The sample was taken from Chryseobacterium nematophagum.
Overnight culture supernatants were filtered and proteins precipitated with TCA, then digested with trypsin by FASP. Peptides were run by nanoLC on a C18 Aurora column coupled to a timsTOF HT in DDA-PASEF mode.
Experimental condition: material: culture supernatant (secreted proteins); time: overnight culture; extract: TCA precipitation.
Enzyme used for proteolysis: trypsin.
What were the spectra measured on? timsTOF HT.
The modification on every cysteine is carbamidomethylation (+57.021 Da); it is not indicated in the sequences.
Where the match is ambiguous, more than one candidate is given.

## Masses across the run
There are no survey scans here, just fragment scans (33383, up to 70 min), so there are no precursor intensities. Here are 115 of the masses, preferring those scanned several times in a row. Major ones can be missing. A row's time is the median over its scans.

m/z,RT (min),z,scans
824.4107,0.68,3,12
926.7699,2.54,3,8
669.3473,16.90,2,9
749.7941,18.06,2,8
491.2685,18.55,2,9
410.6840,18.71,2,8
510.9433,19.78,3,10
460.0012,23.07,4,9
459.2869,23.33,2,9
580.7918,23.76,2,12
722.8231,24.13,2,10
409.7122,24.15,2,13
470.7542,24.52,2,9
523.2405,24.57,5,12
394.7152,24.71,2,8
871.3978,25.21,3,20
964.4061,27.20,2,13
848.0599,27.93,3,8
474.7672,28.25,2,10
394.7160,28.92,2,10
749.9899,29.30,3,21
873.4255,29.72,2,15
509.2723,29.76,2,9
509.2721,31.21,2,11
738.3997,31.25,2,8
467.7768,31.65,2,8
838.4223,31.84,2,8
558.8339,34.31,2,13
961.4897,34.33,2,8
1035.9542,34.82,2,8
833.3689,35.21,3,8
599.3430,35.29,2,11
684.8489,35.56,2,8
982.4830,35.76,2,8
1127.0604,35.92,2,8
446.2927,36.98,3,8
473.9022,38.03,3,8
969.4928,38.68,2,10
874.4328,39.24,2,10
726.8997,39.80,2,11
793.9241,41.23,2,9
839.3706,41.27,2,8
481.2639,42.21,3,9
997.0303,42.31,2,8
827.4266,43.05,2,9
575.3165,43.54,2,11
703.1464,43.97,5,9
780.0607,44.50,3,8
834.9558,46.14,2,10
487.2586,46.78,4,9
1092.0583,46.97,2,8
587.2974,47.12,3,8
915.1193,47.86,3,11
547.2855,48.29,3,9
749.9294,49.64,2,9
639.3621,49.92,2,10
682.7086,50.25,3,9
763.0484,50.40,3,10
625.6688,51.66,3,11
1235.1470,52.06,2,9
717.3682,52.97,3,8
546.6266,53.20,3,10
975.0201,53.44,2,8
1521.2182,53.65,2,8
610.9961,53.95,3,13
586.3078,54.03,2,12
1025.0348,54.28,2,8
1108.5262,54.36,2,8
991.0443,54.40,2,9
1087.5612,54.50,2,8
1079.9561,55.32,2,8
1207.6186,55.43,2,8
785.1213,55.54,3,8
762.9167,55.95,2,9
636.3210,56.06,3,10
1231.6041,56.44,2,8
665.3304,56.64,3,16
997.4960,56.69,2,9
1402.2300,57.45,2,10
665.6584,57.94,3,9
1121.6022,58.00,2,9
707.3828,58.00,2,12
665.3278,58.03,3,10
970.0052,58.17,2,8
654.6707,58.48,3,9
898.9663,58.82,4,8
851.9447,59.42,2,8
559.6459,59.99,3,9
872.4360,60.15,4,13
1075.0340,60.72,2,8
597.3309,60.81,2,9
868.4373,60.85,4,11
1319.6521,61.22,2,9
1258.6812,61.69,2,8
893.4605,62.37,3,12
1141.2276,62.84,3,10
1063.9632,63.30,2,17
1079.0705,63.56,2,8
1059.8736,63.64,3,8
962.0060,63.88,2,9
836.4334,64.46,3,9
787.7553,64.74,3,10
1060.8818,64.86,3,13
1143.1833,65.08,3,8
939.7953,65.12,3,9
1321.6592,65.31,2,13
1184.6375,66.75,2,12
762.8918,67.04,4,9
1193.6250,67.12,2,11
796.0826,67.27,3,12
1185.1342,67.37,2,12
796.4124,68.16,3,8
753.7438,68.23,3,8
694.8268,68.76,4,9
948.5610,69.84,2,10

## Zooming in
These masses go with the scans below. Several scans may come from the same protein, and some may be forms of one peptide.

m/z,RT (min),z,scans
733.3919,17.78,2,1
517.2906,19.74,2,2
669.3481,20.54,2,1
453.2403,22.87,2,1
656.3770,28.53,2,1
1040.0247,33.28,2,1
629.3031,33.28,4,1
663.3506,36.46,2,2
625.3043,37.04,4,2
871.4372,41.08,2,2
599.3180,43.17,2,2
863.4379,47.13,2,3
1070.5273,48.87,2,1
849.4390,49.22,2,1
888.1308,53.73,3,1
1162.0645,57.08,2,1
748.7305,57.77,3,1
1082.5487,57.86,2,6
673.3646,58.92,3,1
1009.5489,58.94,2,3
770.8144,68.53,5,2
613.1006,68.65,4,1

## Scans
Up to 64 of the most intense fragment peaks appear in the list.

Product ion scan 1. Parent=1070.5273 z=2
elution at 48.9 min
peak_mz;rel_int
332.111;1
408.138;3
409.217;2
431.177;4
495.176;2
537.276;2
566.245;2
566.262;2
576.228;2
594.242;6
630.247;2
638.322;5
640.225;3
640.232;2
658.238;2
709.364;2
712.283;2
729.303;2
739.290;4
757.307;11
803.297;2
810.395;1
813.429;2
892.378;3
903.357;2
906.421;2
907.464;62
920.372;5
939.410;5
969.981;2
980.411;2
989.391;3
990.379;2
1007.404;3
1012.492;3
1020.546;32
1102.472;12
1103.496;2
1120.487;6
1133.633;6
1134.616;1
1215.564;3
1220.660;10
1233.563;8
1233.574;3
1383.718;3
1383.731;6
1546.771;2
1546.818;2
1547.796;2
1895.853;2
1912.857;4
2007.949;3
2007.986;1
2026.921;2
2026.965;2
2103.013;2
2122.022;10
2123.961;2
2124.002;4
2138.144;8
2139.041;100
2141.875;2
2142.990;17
Suggested sequence: VSEDYYYSILPTATQYAR [99%]
Protein: PglZ domain-containing protein (D1632_06725, A0A3M7LCT1)
Ion assignments:
907.464 → y8
1020.546 → y9
1102.472 → b9-H2O
757.307 → b6
1220.660 → y11
1233.563 → b10
1120.487 → b9
1133.633 → y10
1383.731 → y12
594.242 → b5
920.372 → b7
638.322 → y5
739.290 → b6-H2O
431.177 → b4
1215.564 → b10-H2O
989.391 → b8-H2O
892.378 → a7
1007.404 → b8
408.138 → internal EDY
495.176 → internal SEDY
1546.771 → y13
566.245 → a5
709.364 → y6
576.228 → b5-H2O
537.276 → y4
409.217 → y3
332.111 → internal SED
810.395 → y7

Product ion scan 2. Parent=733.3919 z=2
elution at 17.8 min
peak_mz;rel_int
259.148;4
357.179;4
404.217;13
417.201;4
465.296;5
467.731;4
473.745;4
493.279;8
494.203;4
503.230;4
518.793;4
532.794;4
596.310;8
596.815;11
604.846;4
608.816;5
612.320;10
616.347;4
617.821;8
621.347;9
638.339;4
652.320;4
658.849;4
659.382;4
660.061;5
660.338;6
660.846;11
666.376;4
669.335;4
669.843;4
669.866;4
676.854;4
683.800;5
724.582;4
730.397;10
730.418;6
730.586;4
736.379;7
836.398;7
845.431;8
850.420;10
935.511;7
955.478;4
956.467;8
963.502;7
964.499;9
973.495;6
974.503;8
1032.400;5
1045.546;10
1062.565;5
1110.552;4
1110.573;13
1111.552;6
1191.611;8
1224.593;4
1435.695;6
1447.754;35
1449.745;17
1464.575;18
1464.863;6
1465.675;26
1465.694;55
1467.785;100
Suggested sequence: KNLHQDNLVEQK [99%]
Protein: PglZ domain-containing protein (D1632_06725, A0A3M7LCT1)
Ion assignments:
404.217 → y3
596.815 → b10++ isotope
1045.546 → b9-NH3
612.320 → y10++
850.420 → b7
621.347 → b5
956.467 → y8-NH3
1191.611 → b10
845.431 → y7
493.279 → b4
596.310 → b10++
974.503 → y8 isotope
935.511 → a8
963.502 → b8
736.379 → b6
973.495 → y8
660.338 → b11++
730.418 → y6
1111.552 → y9 isotope
465.296 → a4
1062.565 → b9
1110.552 → y9
417.201 → b7-NH3++
955.478 → y8-H2O
357.179 → internal VEQ
473.745 → b8-NH3++
669.335 → y11++

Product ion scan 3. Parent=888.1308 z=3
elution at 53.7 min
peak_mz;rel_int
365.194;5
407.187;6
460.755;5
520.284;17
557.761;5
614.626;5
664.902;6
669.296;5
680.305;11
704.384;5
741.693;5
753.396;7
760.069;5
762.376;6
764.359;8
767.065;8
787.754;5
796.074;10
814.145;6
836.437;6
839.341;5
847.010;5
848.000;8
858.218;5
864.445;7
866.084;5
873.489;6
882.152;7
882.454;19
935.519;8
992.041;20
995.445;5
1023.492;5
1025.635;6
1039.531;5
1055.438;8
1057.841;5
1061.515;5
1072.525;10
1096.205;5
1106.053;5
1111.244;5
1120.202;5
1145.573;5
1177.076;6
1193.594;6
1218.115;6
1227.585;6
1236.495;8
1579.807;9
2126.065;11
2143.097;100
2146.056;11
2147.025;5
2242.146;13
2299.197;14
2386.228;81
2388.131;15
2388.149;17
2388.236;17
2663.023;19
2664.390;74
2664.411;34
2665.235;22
Suggested sequence: unidentified

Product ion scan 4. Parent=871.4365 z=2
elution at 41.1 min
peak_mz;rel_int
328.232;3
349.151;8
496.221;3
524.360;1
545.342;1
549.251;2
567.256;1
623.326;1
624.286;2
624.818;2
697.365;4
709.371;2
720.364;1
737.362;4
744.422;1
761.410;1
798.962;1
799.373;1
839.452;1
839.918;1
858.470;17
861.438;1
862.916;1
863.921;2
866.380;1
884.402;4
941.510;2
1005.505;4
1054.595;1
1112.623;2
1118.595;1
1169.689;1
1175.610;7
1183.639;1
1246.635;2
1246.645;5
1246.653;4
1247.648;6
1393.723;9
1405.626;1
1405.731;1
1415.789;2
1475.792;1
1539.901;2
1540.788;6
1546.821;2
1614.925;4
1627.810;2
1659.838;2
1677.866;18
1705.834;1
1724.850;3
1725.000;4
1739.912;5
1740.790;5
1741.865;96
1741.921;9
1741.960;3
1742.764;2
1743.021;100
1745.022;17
Suggested sequence: NSFFAGLM[+15.9949]PSEIEKR [99%]
Protein: PglZ domain-containing protein (D1632_06725, A0A3M7LCT1)
Ion assignments:
1741.865 → prec
858.470 → y7
1393.723 → y12
349.151 → b3
1175.610 → y10
1540.788 → y13
1247.648 → y11 isotope
1246.645 → y11
737.362 → b7
697.365 → y12++
1005.505 → y8
884.402 → b8
496.221 → b4
941.510 → y8-CH4SO
1627.810 → y14
709.371 → a7
549.251 → b5-H2O
624.286 → b6
1054.595 → y9-CH4SO
1118.595 → y9
866.380 → b8-H2O
545.342 → y4
862.916 → prec-NH3++
567.256 → b5
761.410 → y6

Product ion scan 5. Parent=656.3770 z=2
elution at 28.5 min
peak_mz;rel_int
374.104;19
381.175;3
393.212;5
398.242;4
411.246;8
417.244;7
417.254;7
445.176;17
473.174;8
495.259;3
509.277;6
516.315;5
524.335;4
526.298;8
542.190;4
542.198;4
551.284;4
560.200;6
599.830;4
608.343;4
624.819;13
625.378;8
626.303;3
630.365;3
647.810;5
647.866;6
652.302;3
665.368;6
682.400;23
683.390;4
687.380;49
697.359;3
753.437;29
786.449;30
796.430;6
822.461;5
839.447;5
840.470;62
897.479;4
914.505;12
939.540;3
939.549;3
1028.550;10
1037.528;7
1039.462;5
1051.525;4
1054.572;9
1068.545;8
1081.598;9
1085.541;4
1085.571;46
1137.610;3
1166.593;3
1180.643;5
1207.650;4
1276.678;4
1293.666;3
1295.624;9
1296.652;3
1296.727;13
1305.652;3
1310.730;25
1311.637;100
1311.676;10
Suggested sequence: LIGNQVGNVGVNK [99%]
Protein: Alanine racemase (D1631_03230, A0A3M7TDE1)
Ion assignments:
687.380 → y7
1085.571 → y11
786.449 → y8
682.400 → b7
914.505 → y9
1028.550 → y10
526.298 → b5
625.378 → b6
1068.545 → y11-NH3
417.244 → y4
796.430 → b8
665.368 → b7-NH3
647.866 → prec-NH3++
509.277 → b5-NH3
516.315 → y5
398.242 → b4
599.830 → y12++
608.343 → b6-NH3
897.479 → y9-NH3
630.365 → y6
Looks chimeric with: QMDVSAGTIHVR, 2+, precursor 657.34. Ions: y3 411.246, y4 524.335, y7 753.437, y8 840.470, y9 939.540, y10 1054.572

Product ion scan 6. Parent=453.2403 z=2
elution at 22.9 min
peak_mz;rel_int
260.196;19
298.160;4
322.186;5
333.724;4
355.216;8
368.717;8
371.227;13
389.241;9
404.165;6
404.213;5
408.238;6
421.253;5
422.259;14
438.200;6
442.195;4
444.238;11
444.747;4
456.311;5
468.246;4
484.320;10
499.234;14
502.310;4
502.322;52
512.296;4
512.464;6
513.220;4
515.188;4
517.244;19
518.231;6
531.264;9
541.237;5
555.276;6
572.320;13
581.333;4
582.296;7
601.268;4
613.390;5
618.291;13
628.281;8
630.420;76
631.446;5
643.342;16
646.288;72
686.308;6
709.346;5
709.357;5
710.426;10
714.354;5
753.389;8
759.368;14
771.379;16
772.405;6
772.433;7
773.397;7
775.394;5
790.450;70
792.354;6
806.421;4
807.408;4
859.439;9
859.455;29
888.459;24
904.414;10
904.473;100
Suggested sequence: DCKLELK [99%]
Protein: Ribosomal protein L11 methyltransferase (prmA, A0A3M7L7W9)
Ion assignments:
630.420 → y5
646.288 → b5
790.450 → y6
502.322 → y4
517.244 → b4
260.196 → y2
499.234 → b4-H2O
759.368 → b6
618.291 → a5
371.227 → y3-H2O
444.238 → prec-H2O++
484.320 → y4-H2O
531.264 → internal CKLE
389.241 → y3
628.281 → b5-H2O
772.433 → y6-H2O
404.165 → b3
613.390 → y5-NH3

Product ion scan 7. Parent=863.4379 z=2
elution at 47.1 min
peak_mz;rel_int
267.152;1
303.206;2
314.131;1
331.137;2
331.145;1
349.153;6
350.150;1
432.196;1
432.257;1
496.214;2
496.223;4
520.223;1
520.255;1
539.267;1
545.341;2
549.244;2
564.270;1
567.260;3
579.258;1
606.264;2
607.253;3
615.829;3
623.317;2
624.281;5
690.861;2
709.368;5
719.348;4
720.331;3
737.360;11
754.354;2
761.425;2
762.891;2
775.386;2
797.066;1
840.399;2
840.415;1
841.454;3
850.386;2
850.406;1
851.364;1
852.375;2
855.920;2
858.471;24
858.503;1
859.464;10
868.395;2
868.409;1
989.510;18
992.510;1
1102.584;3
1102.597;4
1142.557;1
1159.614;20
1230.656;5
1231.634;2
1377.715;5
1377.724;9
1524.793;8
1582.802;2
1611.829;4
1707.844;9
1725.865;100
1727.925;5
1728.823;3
Compared with scan 4, this peptide measures about 16.00 Da lighter. Shared peaks include scan 4's b3, b4, b5, b6, b7, y4, y6 and y7. Shifted by that mass: that scan's b8 to 868.395, y8 to 989.510, y9 to 1102.597, y10 to 1159.614, y11 to 1230.656.
Suggested sequence: NSFFAGLMPSEIEKR [99%]
Protein: PglZ domain-containing protein (D1632_06725, A0A3M7LCT1)
Ion assignments:
1725.865 → prec
858.471 → y7
1159.614 → y10
989.510 → y8
737.360 → b7
1524.793 → y13
349.153 → b3
1230.656 → y11
1377.715 → y12
709.368 → a7
624.281 → b6
496.223 → b4
719.348 → b7-H2O
1611.829 → y14
1102.597 → y9
720.331 → b7-NH3
567.260 → b5
607.253 → b6-NH3
615.829 → y11++
841.454 → y7-NH3
331.137 → b3-H2O
762.891 → y13++
545.341 → y4
606.264 → b6-H2O
549.244 → b5-H2O
850.386 → b8-H2O
761.425 → y6
868.395 → b8
539.267 → a5
432.257 → y3
840.415 → a8
851.364 → b8-NH3

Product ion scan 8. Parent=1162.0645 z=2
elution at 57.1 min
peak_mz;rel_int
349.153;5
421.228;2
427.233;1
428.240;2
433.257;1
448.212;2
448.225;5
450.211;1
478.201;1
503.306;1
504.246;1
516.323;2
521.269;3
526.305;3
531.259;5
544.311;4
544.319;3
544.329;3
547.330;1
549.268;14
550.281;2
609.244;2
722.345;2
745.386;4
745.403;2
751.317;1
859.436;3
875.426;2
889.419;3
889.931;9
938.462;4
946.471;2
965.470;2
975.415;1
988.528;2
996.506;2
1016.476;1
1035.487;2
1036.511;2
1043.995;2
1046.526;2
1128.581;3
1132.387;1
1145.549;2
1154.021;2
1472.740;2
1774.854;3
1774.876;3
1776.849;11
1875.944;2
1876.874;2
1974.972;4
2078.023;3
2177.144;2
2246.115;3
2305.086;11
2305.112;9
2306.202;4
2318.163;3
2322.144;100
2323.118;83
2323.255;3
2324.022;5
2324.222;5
Suggested sequence: GYQVTPVNSVNEALELMDSEK [99%]
Protein: PglZ domain-containing protein (D1632_06725, A0A3M7LCT1)
Ion assignments:
2323.118 → prec
549.268 → b5
349.153 → b3
531.259 → b5-H2O
448.225 → b4
938.462 → y17++
1974.972 → y18
745.386 → b7
1774.854 → y16
859.436 → b8
722.345 → y6
1472.740 → b14
1035.487 → y9
946.471 → b9
609.244 → y5

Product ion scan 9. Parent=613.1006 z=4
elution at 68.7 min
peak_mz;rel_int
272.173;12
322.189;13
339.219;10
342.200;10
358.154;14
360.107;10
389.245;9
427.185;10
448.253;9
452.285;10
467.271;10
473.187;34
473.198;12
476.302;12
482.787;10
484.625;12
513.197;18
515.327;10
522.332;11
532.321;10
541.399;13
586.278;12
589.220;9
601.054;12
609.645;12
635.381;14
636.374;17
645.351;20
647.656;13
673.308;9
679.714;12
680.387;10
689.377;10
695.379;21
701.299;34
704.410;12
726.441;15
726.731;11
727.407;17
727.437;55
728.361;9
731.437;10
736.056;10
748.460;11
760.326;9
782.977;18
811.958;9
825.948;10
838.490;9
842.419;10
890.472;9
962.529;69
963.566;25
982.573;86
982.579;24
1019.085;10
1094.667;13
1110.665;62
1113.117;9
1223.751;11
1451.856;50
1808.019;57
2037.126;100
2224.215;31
Suggested sequence: ILWIDDEIDLLKPHIVFLEK [99%]
Protein: PglZ domain-containing protein (D1632_06725, A0A3M7LCT1)
Ion assignments:
2037.126 → y17
982.573 → y8
962.529 → y16++
1110.665 → y9
1451.856 → y12
473.187 → internal IDDE
782.977 → y13++
726.441 → y12++
635.381 → y5
476.302 → internal LKPH
679.714 → y17+++
484.625 → y12+++
1223.751 → y10
748.460 → y6
342.200 → internal IDL
731.437 → y6-NH3
482.787 → y8-H2O++
838.490 → y14-H2O++

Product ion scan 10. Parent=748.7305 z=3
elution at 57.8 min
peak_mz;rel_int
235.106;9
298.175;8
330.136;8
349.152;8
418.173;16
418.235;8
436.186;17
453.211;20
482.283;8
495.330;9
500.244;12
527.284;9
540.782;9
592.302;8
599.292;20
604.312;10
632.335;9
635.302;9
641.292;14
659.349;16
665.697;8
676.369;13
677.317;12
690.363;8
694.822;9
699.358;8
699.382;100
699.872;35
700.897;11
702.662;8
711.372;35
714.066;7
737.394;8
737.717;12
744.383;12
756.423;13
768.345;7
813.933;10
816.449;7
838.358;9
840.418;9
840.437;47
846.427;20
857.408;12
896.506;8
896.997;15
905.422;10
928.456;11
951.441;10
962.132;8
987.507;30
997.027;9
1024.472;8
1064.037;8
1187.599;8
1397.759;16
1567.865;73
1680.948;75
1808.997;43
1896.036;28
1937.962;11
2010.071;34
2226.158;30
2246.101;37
Suggested sequence: SFNSQIGLPLSIFQINNSHK [99%]
Protein: Alanine racemase (D1631_03230, A0A3M7TDE1)
Ion assignments:
699.382 → y12++
1680.948 → y15
1567.865 → y14
840.437 → y7
1808.997 → y16
2010.071 → y18
987.507 → y8
1896.036 → y17
599.292 → y5
436.186 → b4
418.173 → b4-H2O
1397.759 → y12
677.317 → b6
997.027 → y18-NH3++
235.106 → b2
896.506 → y16-NH3++
349.152 → b3
298.175 → internal PLS

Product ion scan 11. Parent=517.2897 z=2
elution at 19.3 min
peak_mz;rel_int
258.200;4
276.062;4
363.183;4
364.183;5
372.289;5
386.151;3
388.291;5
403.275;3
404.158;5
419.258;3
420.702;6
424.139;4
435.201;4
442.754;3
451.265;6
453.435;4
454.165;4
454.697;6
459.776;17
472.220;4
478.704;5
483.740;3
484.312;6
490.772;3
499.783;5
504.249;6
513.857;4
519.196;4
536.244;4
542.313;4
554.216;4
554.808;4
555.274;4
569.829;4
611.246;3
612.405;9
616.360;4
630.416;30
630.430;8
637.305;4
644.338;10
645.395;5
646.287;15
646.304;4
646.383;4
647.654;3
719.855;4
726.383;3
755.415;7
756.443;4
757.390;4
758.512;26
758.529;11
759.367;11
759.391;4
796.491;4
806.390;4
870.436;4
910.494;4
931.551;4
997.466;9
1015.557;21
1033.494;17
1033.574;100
Relative to scan 6, this peptide measures about 128.10 Da heavier. Shared peaks include scan 6's b3, b5 and b6. Shifted by that mass: that scan's y2 to 388.291 (y3 here), y4 to 630.416 (y5 here), y5 to 758.512 (y6 here).
Suggested sequence: DCKLELKK [99%]
Protein: Ribosomal protein L11 methyltransferase (prmA, A0A3M7L7W9)
Ion assignments:
1033.574 → prec
630.416 → y5
758.512 → y6
459.776 → y7++
646.287 → b5
759.367 → b6
612.405 → y5-H2O
484.312 → internal KLEL
451.265 → y7-NH3++
388.291 → y3
404.158 → b3
276.062 → b2
870.436 → b7-NH3
386.151 → b3-H2O

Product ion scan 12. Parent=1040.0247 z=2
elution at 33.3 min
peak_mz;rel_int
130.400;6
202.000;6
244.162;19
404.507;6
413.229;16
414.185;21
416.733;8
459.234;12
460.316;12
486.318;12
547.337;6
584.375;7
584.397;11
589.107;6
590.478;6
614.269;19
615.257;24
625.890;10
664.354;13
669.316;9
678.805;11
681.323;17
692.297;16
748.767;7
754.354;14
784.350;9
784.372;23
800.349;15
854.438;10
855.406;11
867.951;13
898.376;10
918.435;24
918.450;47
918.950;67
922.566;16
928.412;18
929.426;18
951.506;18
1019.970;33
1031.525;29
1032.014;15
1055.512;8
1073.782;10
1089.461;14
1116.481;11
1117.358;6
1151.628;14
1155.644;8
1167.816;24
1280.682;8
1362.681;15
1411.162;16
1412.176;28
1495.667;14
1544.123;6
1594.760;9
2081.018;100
Suggested sequence: AEFHESVQGMHEIVIQPK [90%]
Protein: Ribosomal protein L11 methyltransferase (prmA, A0A3M7L7W9)
Ion assignments:
1031.525 → prec-NH3++
918.435 → b16++
614.269 → b5
244.162 → y2
928.412 → b8
800.349 → b7
1151.628 → y10
1495.667 → b13
1116.481 → b10
1594.760 → b14
584.375 → y5

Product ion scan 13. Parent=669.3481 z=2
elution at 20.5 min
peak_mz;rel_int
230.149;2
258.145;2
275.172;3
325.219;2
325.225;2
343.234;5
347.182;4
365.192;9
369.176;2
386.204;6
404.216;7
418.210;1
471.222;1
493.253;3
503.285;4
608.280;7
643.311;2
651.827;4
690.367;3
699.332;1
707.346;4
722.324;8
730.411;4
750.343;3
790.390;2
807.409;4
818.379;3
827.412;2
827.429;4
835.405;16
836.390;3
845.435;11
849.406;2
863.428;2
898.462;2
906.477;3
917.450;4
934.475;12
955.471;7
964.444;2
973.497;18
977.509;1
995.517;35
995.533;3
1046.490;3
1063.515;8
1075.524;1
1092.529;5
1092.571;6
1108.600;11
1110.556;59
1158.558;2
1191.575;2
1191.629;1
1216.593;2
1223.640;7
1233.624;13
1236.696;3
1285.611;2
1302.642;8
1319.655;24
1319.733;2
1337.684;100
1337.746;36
Relative to scan 2, this peptide measures about 128.09 Da lighter. Shared peaks include scan 2's y3, y6, y7, y8 and y9. Shifted by that mass: scan 2's b4 to 365.192 (b3 here), b5 to 493.253 (b4 here), b6 to 608.280 (b5 here), b7 to 722.324 (b6 here), b8 to 835.405 (b7 here).
Suggested sequence: NLHQDNLVEQK [99%]
Protein: PglZ domain-containing protein (D1632_06725, A0A3M7LCT1)
Ion assignments:
1337.684 → prec
1110.556 → y9
973.497 → y8
835.405 → b7
934.475 → b8
845.435 → y7
365.192 → b3
1063.515 → b9
722.324 → b6
404.216 → y3
1223.640 → y10
608.280 → b5
386.204 → y3-H2O
730.411 → y6
347.182 → b3-H2O
827.429 → y7-H2O
807.409 → a7
503.285 → y4
917.450 → b8-NH3
493.253 → b4
818.379 → b7-NH3
275.172 → y2
1046.490 → b9-NH3
906.477 → a8
258.145 → y2-NH3
1191.575 → b10
418.210 → b7++
471.222 → internal QDNL

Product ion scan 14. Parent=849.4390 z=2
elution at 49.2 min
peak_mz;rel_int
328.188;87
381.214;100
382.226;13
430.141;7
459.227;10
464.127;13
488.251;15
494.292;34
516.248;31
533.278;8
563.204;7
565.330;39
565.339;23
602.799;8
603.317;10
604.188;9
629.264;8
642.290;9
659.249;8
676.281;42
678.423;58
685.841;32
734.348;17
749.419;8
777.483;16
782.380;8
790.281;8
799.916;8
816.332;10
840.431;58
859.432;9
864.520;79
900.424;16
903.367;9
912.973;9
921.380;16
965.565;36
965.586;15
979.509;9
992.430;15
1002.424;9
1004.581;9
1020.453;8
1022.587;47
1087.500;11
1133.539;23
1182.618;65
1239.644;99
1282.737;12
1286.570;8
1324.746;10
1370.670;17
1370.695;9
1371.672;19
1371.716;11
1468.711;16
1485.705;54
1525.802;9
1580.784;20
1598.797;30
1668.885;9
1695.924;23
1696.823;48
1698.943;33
Suggested sequence: VLDMGCGTSVLAIYAK [99%]
Protein: Ribosomal protein L11 methyltransferase (prmA, A0A3M7L7W9)
Ion assignments:
381.214 → y3
1239.644 → y12
328.188 → b3
864.520 → y8
1182.618 → y11
840.431 → prec-H2O++
678.423 → y6
1485.705 → y14
1022.587 → y10
676.281 → b6
965.565 → y9
494.292 → y4
685.841 → y13++
516.248 → b5
1598.797 → y15
565.339 → y5
1133.539 → b11
1580.784 → y15-H2O
1371.672 → y13 isotope
1370.670 → y13
734.348 → y14-H2O++
921.380 → b9
777.483 → y7
488.251 → a5
464.127 → internal DMGC
459.227 → b4
816.332 → b8-H2O
903.367 → b9-H2O
1002.424 → b10-H2O
1004.581 → y10-H2O
1020.453 → b10

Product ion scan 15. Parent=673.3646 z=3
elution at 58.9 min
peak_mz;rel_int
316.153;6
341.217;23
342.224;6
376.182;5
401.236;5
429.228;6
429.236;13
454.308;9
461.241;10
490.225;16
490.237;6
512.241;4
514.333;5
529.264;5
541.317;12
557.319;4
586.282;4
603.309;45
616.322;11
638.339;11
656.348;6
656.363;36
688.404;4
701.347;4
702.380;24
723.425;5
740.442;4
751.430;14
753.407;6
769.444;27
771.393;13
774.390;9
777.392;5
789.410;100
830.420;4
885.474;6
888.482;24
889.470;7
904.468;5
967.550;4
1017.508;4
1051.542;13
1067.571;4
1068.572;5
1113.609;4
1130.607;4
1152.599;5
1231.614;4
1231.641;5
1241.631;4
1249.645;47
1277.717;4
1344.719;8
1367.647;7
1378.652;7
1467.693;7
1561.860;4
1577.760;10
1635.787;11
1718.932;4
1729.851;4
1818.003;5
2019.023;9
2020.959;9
Suggested sequence: NILISDIPTYVSVLNDGGK [99%]
Protein: Ribosomal protein L11 methyltransferase (prmA, A0A3M7L7W9)
Ion assignments:
789.410 → y8
1249.645 → y12
603.309 → y6
656.363 → b6
769.444 → b7
888.482 → y9
702.380 → y7
341.217 → b3
490.225 → y5
751.430 → b7-H2O
429.236 → internal LISD
771.393 → y8-H2O
1051.542 → y10
616.322 → y12-H2O++
461.241 → internal PTYV
454.308 → b4
774.390 → y15-NH3++
1344.719 → y13-H2O
1152.599 → y11
376.182 → y4
1231.641 → y12-H2O
1130.607 → b10
586.282 → y6-NH3
967.550 → b9
830.420 → y16-H2O++

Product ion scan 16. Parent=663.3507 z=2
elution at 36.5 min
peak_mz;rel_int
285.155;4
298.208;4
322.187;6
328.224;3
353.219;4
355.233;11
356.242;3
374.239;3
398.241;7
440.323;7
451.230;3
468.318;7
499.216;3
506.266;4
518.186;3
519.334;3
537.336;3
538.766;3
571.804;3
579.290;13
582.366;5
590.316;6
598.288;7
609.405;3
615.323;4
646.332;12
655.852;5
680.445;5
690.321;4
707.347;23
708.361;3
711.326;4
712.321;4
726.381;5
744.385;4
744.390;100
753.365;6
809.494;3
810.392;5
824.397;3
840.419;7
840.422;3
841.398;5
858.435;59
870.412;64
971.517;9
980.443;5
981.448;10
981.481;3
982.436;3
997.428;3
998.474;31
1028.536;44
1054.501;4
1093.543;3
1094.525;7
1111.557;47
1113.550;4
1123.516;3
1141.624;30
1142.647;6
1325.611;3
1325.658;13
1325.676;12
Suggested sequence: TILQYQQEFR [99%]
Protein: PglZ domain-containing protein (D1632_06725, A0A3M7LCT1)
Ion assignments:
870.412 → y6
858.435 → b7-NH3
1111.557 → y8
998.474 → y7
707.347 → y5
579.290 → y4
981.448 → y7-NH3
1094.525 → y8-NH3
322.187 → y2
690.321 → y5-NH3
1093.543 → y8-H2O
451.230 → y3
328.224 → b3
Looks chimeric with: AILGINPGSEQVK, 2+, precursor 663.38. Ions: b4 355.233, y3 374.239, b5 468.318, b6 582.366, y5 590.316, y7 744.390, y9 971.517, y10 1028.536, y11 1141.624

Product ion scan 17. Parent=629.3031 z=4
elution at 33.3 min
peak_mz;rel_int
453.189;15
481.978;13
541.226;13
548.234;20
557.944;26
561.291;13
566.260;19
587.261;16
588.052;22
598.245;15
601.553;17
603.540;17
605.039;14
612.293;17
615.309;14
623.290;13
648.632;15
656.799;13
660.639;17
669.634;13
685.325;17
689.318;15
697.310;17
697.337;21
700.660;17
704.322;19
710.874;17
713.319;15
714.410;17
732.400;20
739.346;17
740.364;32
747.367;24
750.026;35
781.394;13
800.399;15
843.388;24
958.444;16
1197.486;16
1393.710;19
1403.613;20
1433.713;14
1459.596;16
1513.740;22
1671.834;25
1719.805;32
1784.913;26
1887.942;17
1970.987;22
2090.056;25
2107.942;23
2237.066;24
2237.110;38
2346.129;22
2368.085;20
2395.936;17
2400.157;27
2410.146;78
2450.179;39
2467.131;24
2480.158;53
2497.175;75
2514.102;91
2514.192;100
Suggested sequence: NYEHWLHDSDKPIM[+15.9949]SHTLFK [99%]
Protein: PglZ domain-containing protein (D1632_06725, A0A3M7LCT1)
Ion assignments:
2514.192 → prec
2400.157 → y19
1784.913 → y15
557.944 → y14+++
1671.834 → y14
2090.056 → y17-H2O
2237.066 → y18
843.388 → b6
2107.942 → b17
1970.987 → y16
548.234 → b8++
732.400 → y6
2368.085 → b19
713.319 → b11++
669.634 → b16+++

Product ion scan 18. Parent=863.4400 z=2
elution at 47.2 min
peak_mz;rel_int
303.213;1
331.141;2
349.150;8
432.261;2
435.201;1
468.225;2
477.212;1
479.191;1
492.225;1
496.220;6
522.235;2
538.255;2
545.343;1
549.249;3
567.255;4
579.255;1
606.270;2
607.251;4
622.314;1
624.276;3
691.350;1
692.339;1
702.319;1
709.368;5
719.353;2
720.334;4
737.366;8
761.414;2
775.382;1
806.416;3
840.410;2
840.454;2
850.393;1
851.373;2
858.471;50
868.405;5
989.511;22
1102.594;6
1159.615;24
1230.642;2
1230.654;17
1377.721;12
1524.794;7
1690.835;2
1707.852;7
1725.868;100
The same precursor as scan 7 and at about the same time. Shared peaks include scan 7's y6, y7, y8, y9, y10, y11, y12 and y13.
Suggested sequence: NSFFAGLMPSEIEKR [99%]
Protein: PglZ domain-containing protein (D1632_06725, A0A3M7LCT1)
Ion assignments:
1725.868 → prec
858.471 → y7
1159.615 → y10
989.511 → y8
1230.654 → y11
1377.721 → y12
349.150 → b3
737.366 → b7
1524.794 → y13
496.220 → b4
1102.594 → y9
709.368 → a7
868.405 → b8
720.334 → b7-NH3
567.255 → b5
607.251 → b6-NH3
806.416 → y14++
624.276 → b6
549.249 → b5-H2O
331.141 → b3-H2O
851.373 → b8-NH3
606.270 → b6-H2O
840.410 → a8
761.414 → y6
468.225 → a4
432.261 → y3
719.353 → b7-H2O
840.454 → y7-H2O
545.343 → y4
850.393 → b8-H2O
303.213 → y2
479.191 → b4-NH3

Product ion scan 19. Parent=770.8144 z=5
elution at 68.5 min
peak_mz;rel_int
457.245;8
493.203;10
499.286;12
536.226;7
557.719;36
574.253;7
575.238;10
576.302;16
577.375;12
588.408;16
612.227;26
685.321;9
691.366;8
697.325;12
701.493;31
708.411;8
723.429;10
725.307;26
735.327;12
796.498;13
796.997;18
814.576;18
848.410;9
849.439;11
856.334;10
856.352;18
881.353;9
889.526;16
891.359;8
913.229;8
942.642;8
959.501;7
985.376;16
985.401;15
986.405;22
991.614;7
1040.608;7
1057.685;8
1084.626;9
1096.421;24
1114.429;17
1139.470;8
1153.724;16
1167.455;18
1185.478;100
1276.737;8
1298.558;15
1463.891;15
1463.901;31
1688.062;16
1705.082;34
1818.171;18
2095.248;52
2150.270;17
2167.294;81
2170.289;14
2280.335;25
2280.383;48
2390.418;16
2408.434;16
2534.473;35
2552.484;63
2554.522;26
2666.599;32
Suggested sequence: SEEEHIMEEAIGSQIADYILKPVNPNQILLSLKK [99%]
Protein: PglZ domain-containing protein (D1632_06725, A0A3M7LCT1)
Ion assignments:
1185.478 → b10
2167.294 → y19
2552.484 → y23
2280.383 → y20
557.719 → b9++
2534.473 → y23-H2O
1705.082 → y15
701.493 → y6
612.227 → b5
725.307 → b6
1096.421 → b9-H2O
814.576 → y7
1818.171 → y16
856.352 → b7
1167.455 → b10-H2O
796.997 → y14++ isotope
2150.270 → y19-NH3
1114.429 → b9
1153.724 → y10
1688.062 → y15-NH3
588.408 → y5
2408.434 → y21
2390.418 → y21-H2O
1463.891 → y13
985.401 → b8
1298.558 → b11
796.498 → y14++
577.375 → y10++
493.203 → b8++
942.642 → y8
1276.737 → y23++

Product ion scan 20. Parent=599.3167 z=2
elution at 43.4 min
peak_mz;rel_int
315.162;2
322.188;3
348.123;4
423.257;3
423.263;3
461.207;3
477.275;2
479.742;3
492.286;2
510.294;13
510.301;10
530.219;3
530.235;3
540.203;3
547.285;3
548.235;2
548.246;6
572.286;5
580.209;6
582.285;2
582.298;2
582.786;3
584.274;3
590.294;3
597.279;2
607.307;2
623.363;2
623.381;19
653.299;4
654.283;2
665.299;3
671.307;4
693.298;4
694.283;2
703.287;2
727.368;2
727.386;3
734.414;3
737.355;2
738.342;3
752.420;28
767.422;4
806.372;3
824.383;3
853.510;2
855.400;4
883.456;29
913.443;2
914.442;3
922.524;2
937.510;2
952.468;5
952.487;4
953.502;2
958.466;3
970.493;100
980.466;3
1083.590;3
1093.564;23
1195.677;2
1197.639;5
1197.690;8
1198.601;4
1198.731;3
Suggested sequence: NLSMELSYLK [99%]
Protein: PglZ domain-containing protein (D1632_06725, A0A3M7LCT1)
Ion assignments:
970.493 → y8
883.456 → y7
752.420 → y6
623.381 → y5
510.294 → y4
348.123 → internal SME
952.487 → y8-H2O
671.307 → b6-NH3
423.263 → y3
461.207 → internal LSME
1083.590 → y9
734.414 → y6-H2O
492.286 → y4-H2O
315.162 → b3
477.275 → internal LSYL

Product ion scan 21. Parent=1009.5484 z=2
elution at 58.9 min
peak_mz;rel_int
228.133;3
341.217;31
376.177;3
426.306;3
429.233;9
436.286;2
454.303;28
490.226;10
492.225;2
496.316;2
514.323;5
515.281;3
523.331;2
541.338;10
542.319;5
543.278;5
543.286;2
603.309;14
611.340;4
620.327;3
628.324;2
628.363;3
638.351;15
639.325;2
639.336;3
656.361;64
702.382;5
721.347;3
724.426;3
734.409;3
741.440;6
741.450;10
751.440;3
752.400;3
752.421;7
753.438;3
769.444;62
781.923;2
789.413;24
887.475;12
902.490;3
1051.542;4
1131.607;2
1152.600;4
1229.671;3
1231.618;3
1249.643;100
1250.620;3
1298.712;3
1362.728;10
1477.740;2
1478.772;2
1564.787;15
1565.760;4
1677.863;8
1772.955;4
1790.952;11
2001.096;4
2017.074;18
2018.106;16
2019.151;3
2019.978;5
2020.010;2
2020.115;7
Same neutral mass as scan 15, at another charge and at about the same time. Shared peaks include that scan's y4, y5, y6, y7, y8, y10, y11 and y12.
Suggested sequence: NILISDIPTYVSVLNDGGK [99%]
Protein: Ribosomal protein L11 methyltransferase (prmA, A0A3M7L7W9)
Ion assignments:
1249.643 → y12
656.361 → b6
769.444 → b7
341.217 → b3
454.303 → b4
789.413 → y8
638.351 → b6-H2O
1564.787 → y15
603.309 → y6
887.475 → y17-NH3++
1790.952 → y17
490.226 → y5
741.450 → a7
541.338 → b5
1362.728 → y13
429.233 → internal LISD
1677.863 → y16
752.421 → b7-NH3
702.382 → y7
1772.955 → y17-H2O
1051.542 → y10
1152.600 → y11
639.336 → b6-NH3
1229.671 → b11
751.440 → b7-H2O
426.306 → a4
228.133 → b2
1231.618 → y12-H2O
376.177 → y4
1298.712 → b12-H2O
628.363 → a6
1477.740 → y14
523.331 → b5-H2O
436.286 → b4-H2O

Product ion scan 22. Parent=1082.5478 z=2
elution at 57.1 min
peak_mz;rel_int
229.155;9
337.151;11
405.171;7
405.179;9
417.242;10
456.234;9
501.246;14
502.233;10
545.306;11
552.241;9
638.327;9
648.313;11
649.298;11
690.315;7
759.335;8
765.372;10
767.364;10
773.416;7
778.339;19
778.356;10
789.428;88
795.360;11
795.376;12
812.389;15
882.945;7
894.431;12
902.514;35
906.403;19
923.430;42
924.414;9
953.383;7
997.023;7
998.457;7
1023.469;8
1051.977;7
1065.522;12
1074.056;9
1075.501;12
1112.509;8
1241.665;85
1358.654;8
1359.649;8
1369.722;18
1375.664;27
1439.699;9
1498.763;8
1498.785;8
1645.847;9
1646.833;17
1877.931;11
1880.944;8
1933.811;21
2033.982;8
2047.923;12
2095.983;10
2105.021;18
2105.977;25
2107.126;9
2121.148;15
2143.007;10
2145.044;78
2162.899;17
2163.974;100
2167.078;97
Suggested sequence: GNLSFFEQPNQLPFQIER [99%]
Protein: WxcM-like domain-containing protein (D1632_03550, A0A3M7LG28)
Ion assignments:
789.428 → y6
1241.665 → y10
923.430 → b8
902.514 → y7
1375.664 → b12
906.403 → b8-NH3
778.339 → b7-NH3
1369.722 → y11
501.246 → b5-H2O
545.306 → y4
648.313 → b6-H2O
649.298 → b6-NH3
795.360 → b7
417.242 → y3
502.233 → b5-NH3
1645.847 → y13
405.179 → internal FEQ
1358.654 → b12-NH3
1359.649 → b12-NH3 isotope
1498.763 → y12
997.023 → y16++

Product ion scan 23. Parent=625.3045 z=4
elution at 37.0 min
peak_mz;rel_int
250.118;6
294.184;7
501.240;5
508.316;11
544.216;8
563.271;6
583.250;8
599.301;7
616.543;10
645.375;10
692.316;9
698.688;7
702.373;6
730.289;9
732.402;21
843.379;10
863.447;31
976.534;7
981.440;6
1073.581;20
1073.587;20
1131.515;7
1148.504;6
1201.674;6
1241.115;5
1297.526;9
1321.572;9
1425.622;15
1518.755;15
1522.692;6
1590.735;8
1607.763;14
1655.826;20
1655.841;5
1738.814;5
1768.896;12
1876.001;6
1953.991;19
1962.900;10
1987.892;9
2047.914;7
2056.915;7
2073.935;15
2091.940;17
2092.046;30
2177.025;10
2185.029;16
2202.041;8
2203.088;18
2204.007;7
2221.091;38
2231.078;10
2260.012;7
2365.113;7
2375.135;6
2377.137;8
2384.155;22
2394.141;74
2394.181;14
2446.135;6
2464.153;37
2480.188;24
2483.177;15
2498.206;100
Compared with scan 17, this peptide measures about 15.99 Da lighter. Recurring here: scan 17's b6 and y6. Shifted by that mass: that scan's b17 to 2091.940, y14 to 1655.826, y15 to 1768.896, y18 to 2221.091, y19 to 2384.155.
Suggested sequence: NYEHWLHDSDKPIMSHTLFK [99%]
Protein: PglZ domain-containing protein (D1632_06725, A0A3M7LCT1)
Ion assignments:
2498.206 → prec
2221.091 → y18
863.447 → y7
2092.046 → y17
2384.155 → y19
732.402 → y6
1073.581 → y9
1655.826 → y14
2203.088 → y18-H2O
2091.940 → b17
1518.755 → y13
2073.935 → b17-H2O
1425.622 → b11
1768.896 → y15
508.316 → y4
645.375 → y5
843.379 → b6
730.289 → b5
1297.526 → b10
544.216 → b4
294.184 → y2
976.534 → y8
702.373 → y12++
1522.692 → b12
250.118 → a2
1201.674 → y10

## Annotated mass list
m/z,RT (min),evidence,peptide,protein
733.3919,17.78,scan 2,KNLHQDNLVEQK,PglZ domain-containing protein (A0A3M7LCT1)
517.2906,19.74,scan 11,DCKLELKK,prmA
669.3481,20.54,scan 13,NLHQDNLVEQK,PglZ domain-containing protein (A0A3M7LCT1)
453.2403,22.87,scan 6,DCKLELK,prmA
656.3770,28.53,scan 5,LIGNQVGNVGVNK,Alanine racemase (A0A3M7TDE1)
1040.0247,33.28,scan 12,AEFHESVQGMHEIVIQPK,prmA
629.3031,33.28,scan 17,NYEHWLHDSDKPIM[+15.9949]SHTLFK,PglZ domain-containing protein (A0A3M7LCT1)
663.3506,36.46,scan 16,TILQYQQEFR,PglZ domain-containing protein (A0A3M7LCT1)
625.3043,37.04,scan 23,NYEHWLHDSDKPIMSHTLFK,PglZ domain-containing protein (A0A3M7LCT1)
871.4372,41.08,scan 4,NSFFAGLM[+15.9949]PSEIEKR,PglZ domain-containing protein (A0A3M7LCT1)
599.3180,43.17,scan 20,NLSMELSYLK,PglZ domain-containing protein (A0A3M7LCT1)
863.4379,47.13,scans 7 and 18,NSFFAGLMPSEIEKR,PglZ domain-containing protein (A0A3M7LCT1)
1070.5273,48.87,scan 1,VSEDYYYSILPTATQYAR,PglZ domain-containing protein (A0A3M7LCT1)
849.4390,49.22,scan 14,VLDMGCGTSVLAIYAK,prmA
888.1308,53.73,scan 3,unknown,-
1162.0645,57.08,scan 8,GYQVTPVNSVNEALELMDSEK,PglZ domain-containing protein (A0A3M7LCT1)
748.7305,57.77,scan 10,SFNSQIGLPLSIFQINNSHK,Alanine racemase (A0A3M7TDE1)
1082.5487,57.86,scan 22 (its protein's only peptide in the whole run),GNLSFFEQPNQLPFQIER,WxcM-like domain-containing protein (A0A3M7LG28) (rests on one peptide)
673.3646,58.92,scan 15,NILISDIPTYVSVLNDGGK,prmA
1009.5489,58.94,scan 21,NILISDIPTYVSVLNDGGK,prmA
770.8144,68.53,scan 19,SEEEHIMEEAIGSQIADYILKPVNPNQILLSLKK,PglZ domain-containing protein (A0A3M7LCT1)
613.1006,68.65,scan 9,ILWIDDEIDLLKPHIVFLEK,PglZ domain-containing protein (A0A3M7LCT1)

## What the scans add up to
- Scans 1, 2, 4, 7, 8, 9, 13, 16, 17, 18, 19, 20 and 23: 10 peptides of PglZ domain-containing protein (D1632_06725, A0A3M7LCT1). These scans cover residues 5-24, 26-46, 83-147, 196-215 and 254-286 of its 514 residues.
- Scans 5 and 10: 2 peptides of Alanine racemase (D1631_03230, A0A3M7TDE1). These scans cover residues 138-157 and 735-747 of its 815 residues.
- Scans 6, 11, 12, 14, 15 and 21: 5 peptides of Ribosomal protein L11 methyltransferase (prmA, A0A3M7L7W9). These scans cover residues 100-117, 145-160, 216-234 and 254-261 of its 275 residues.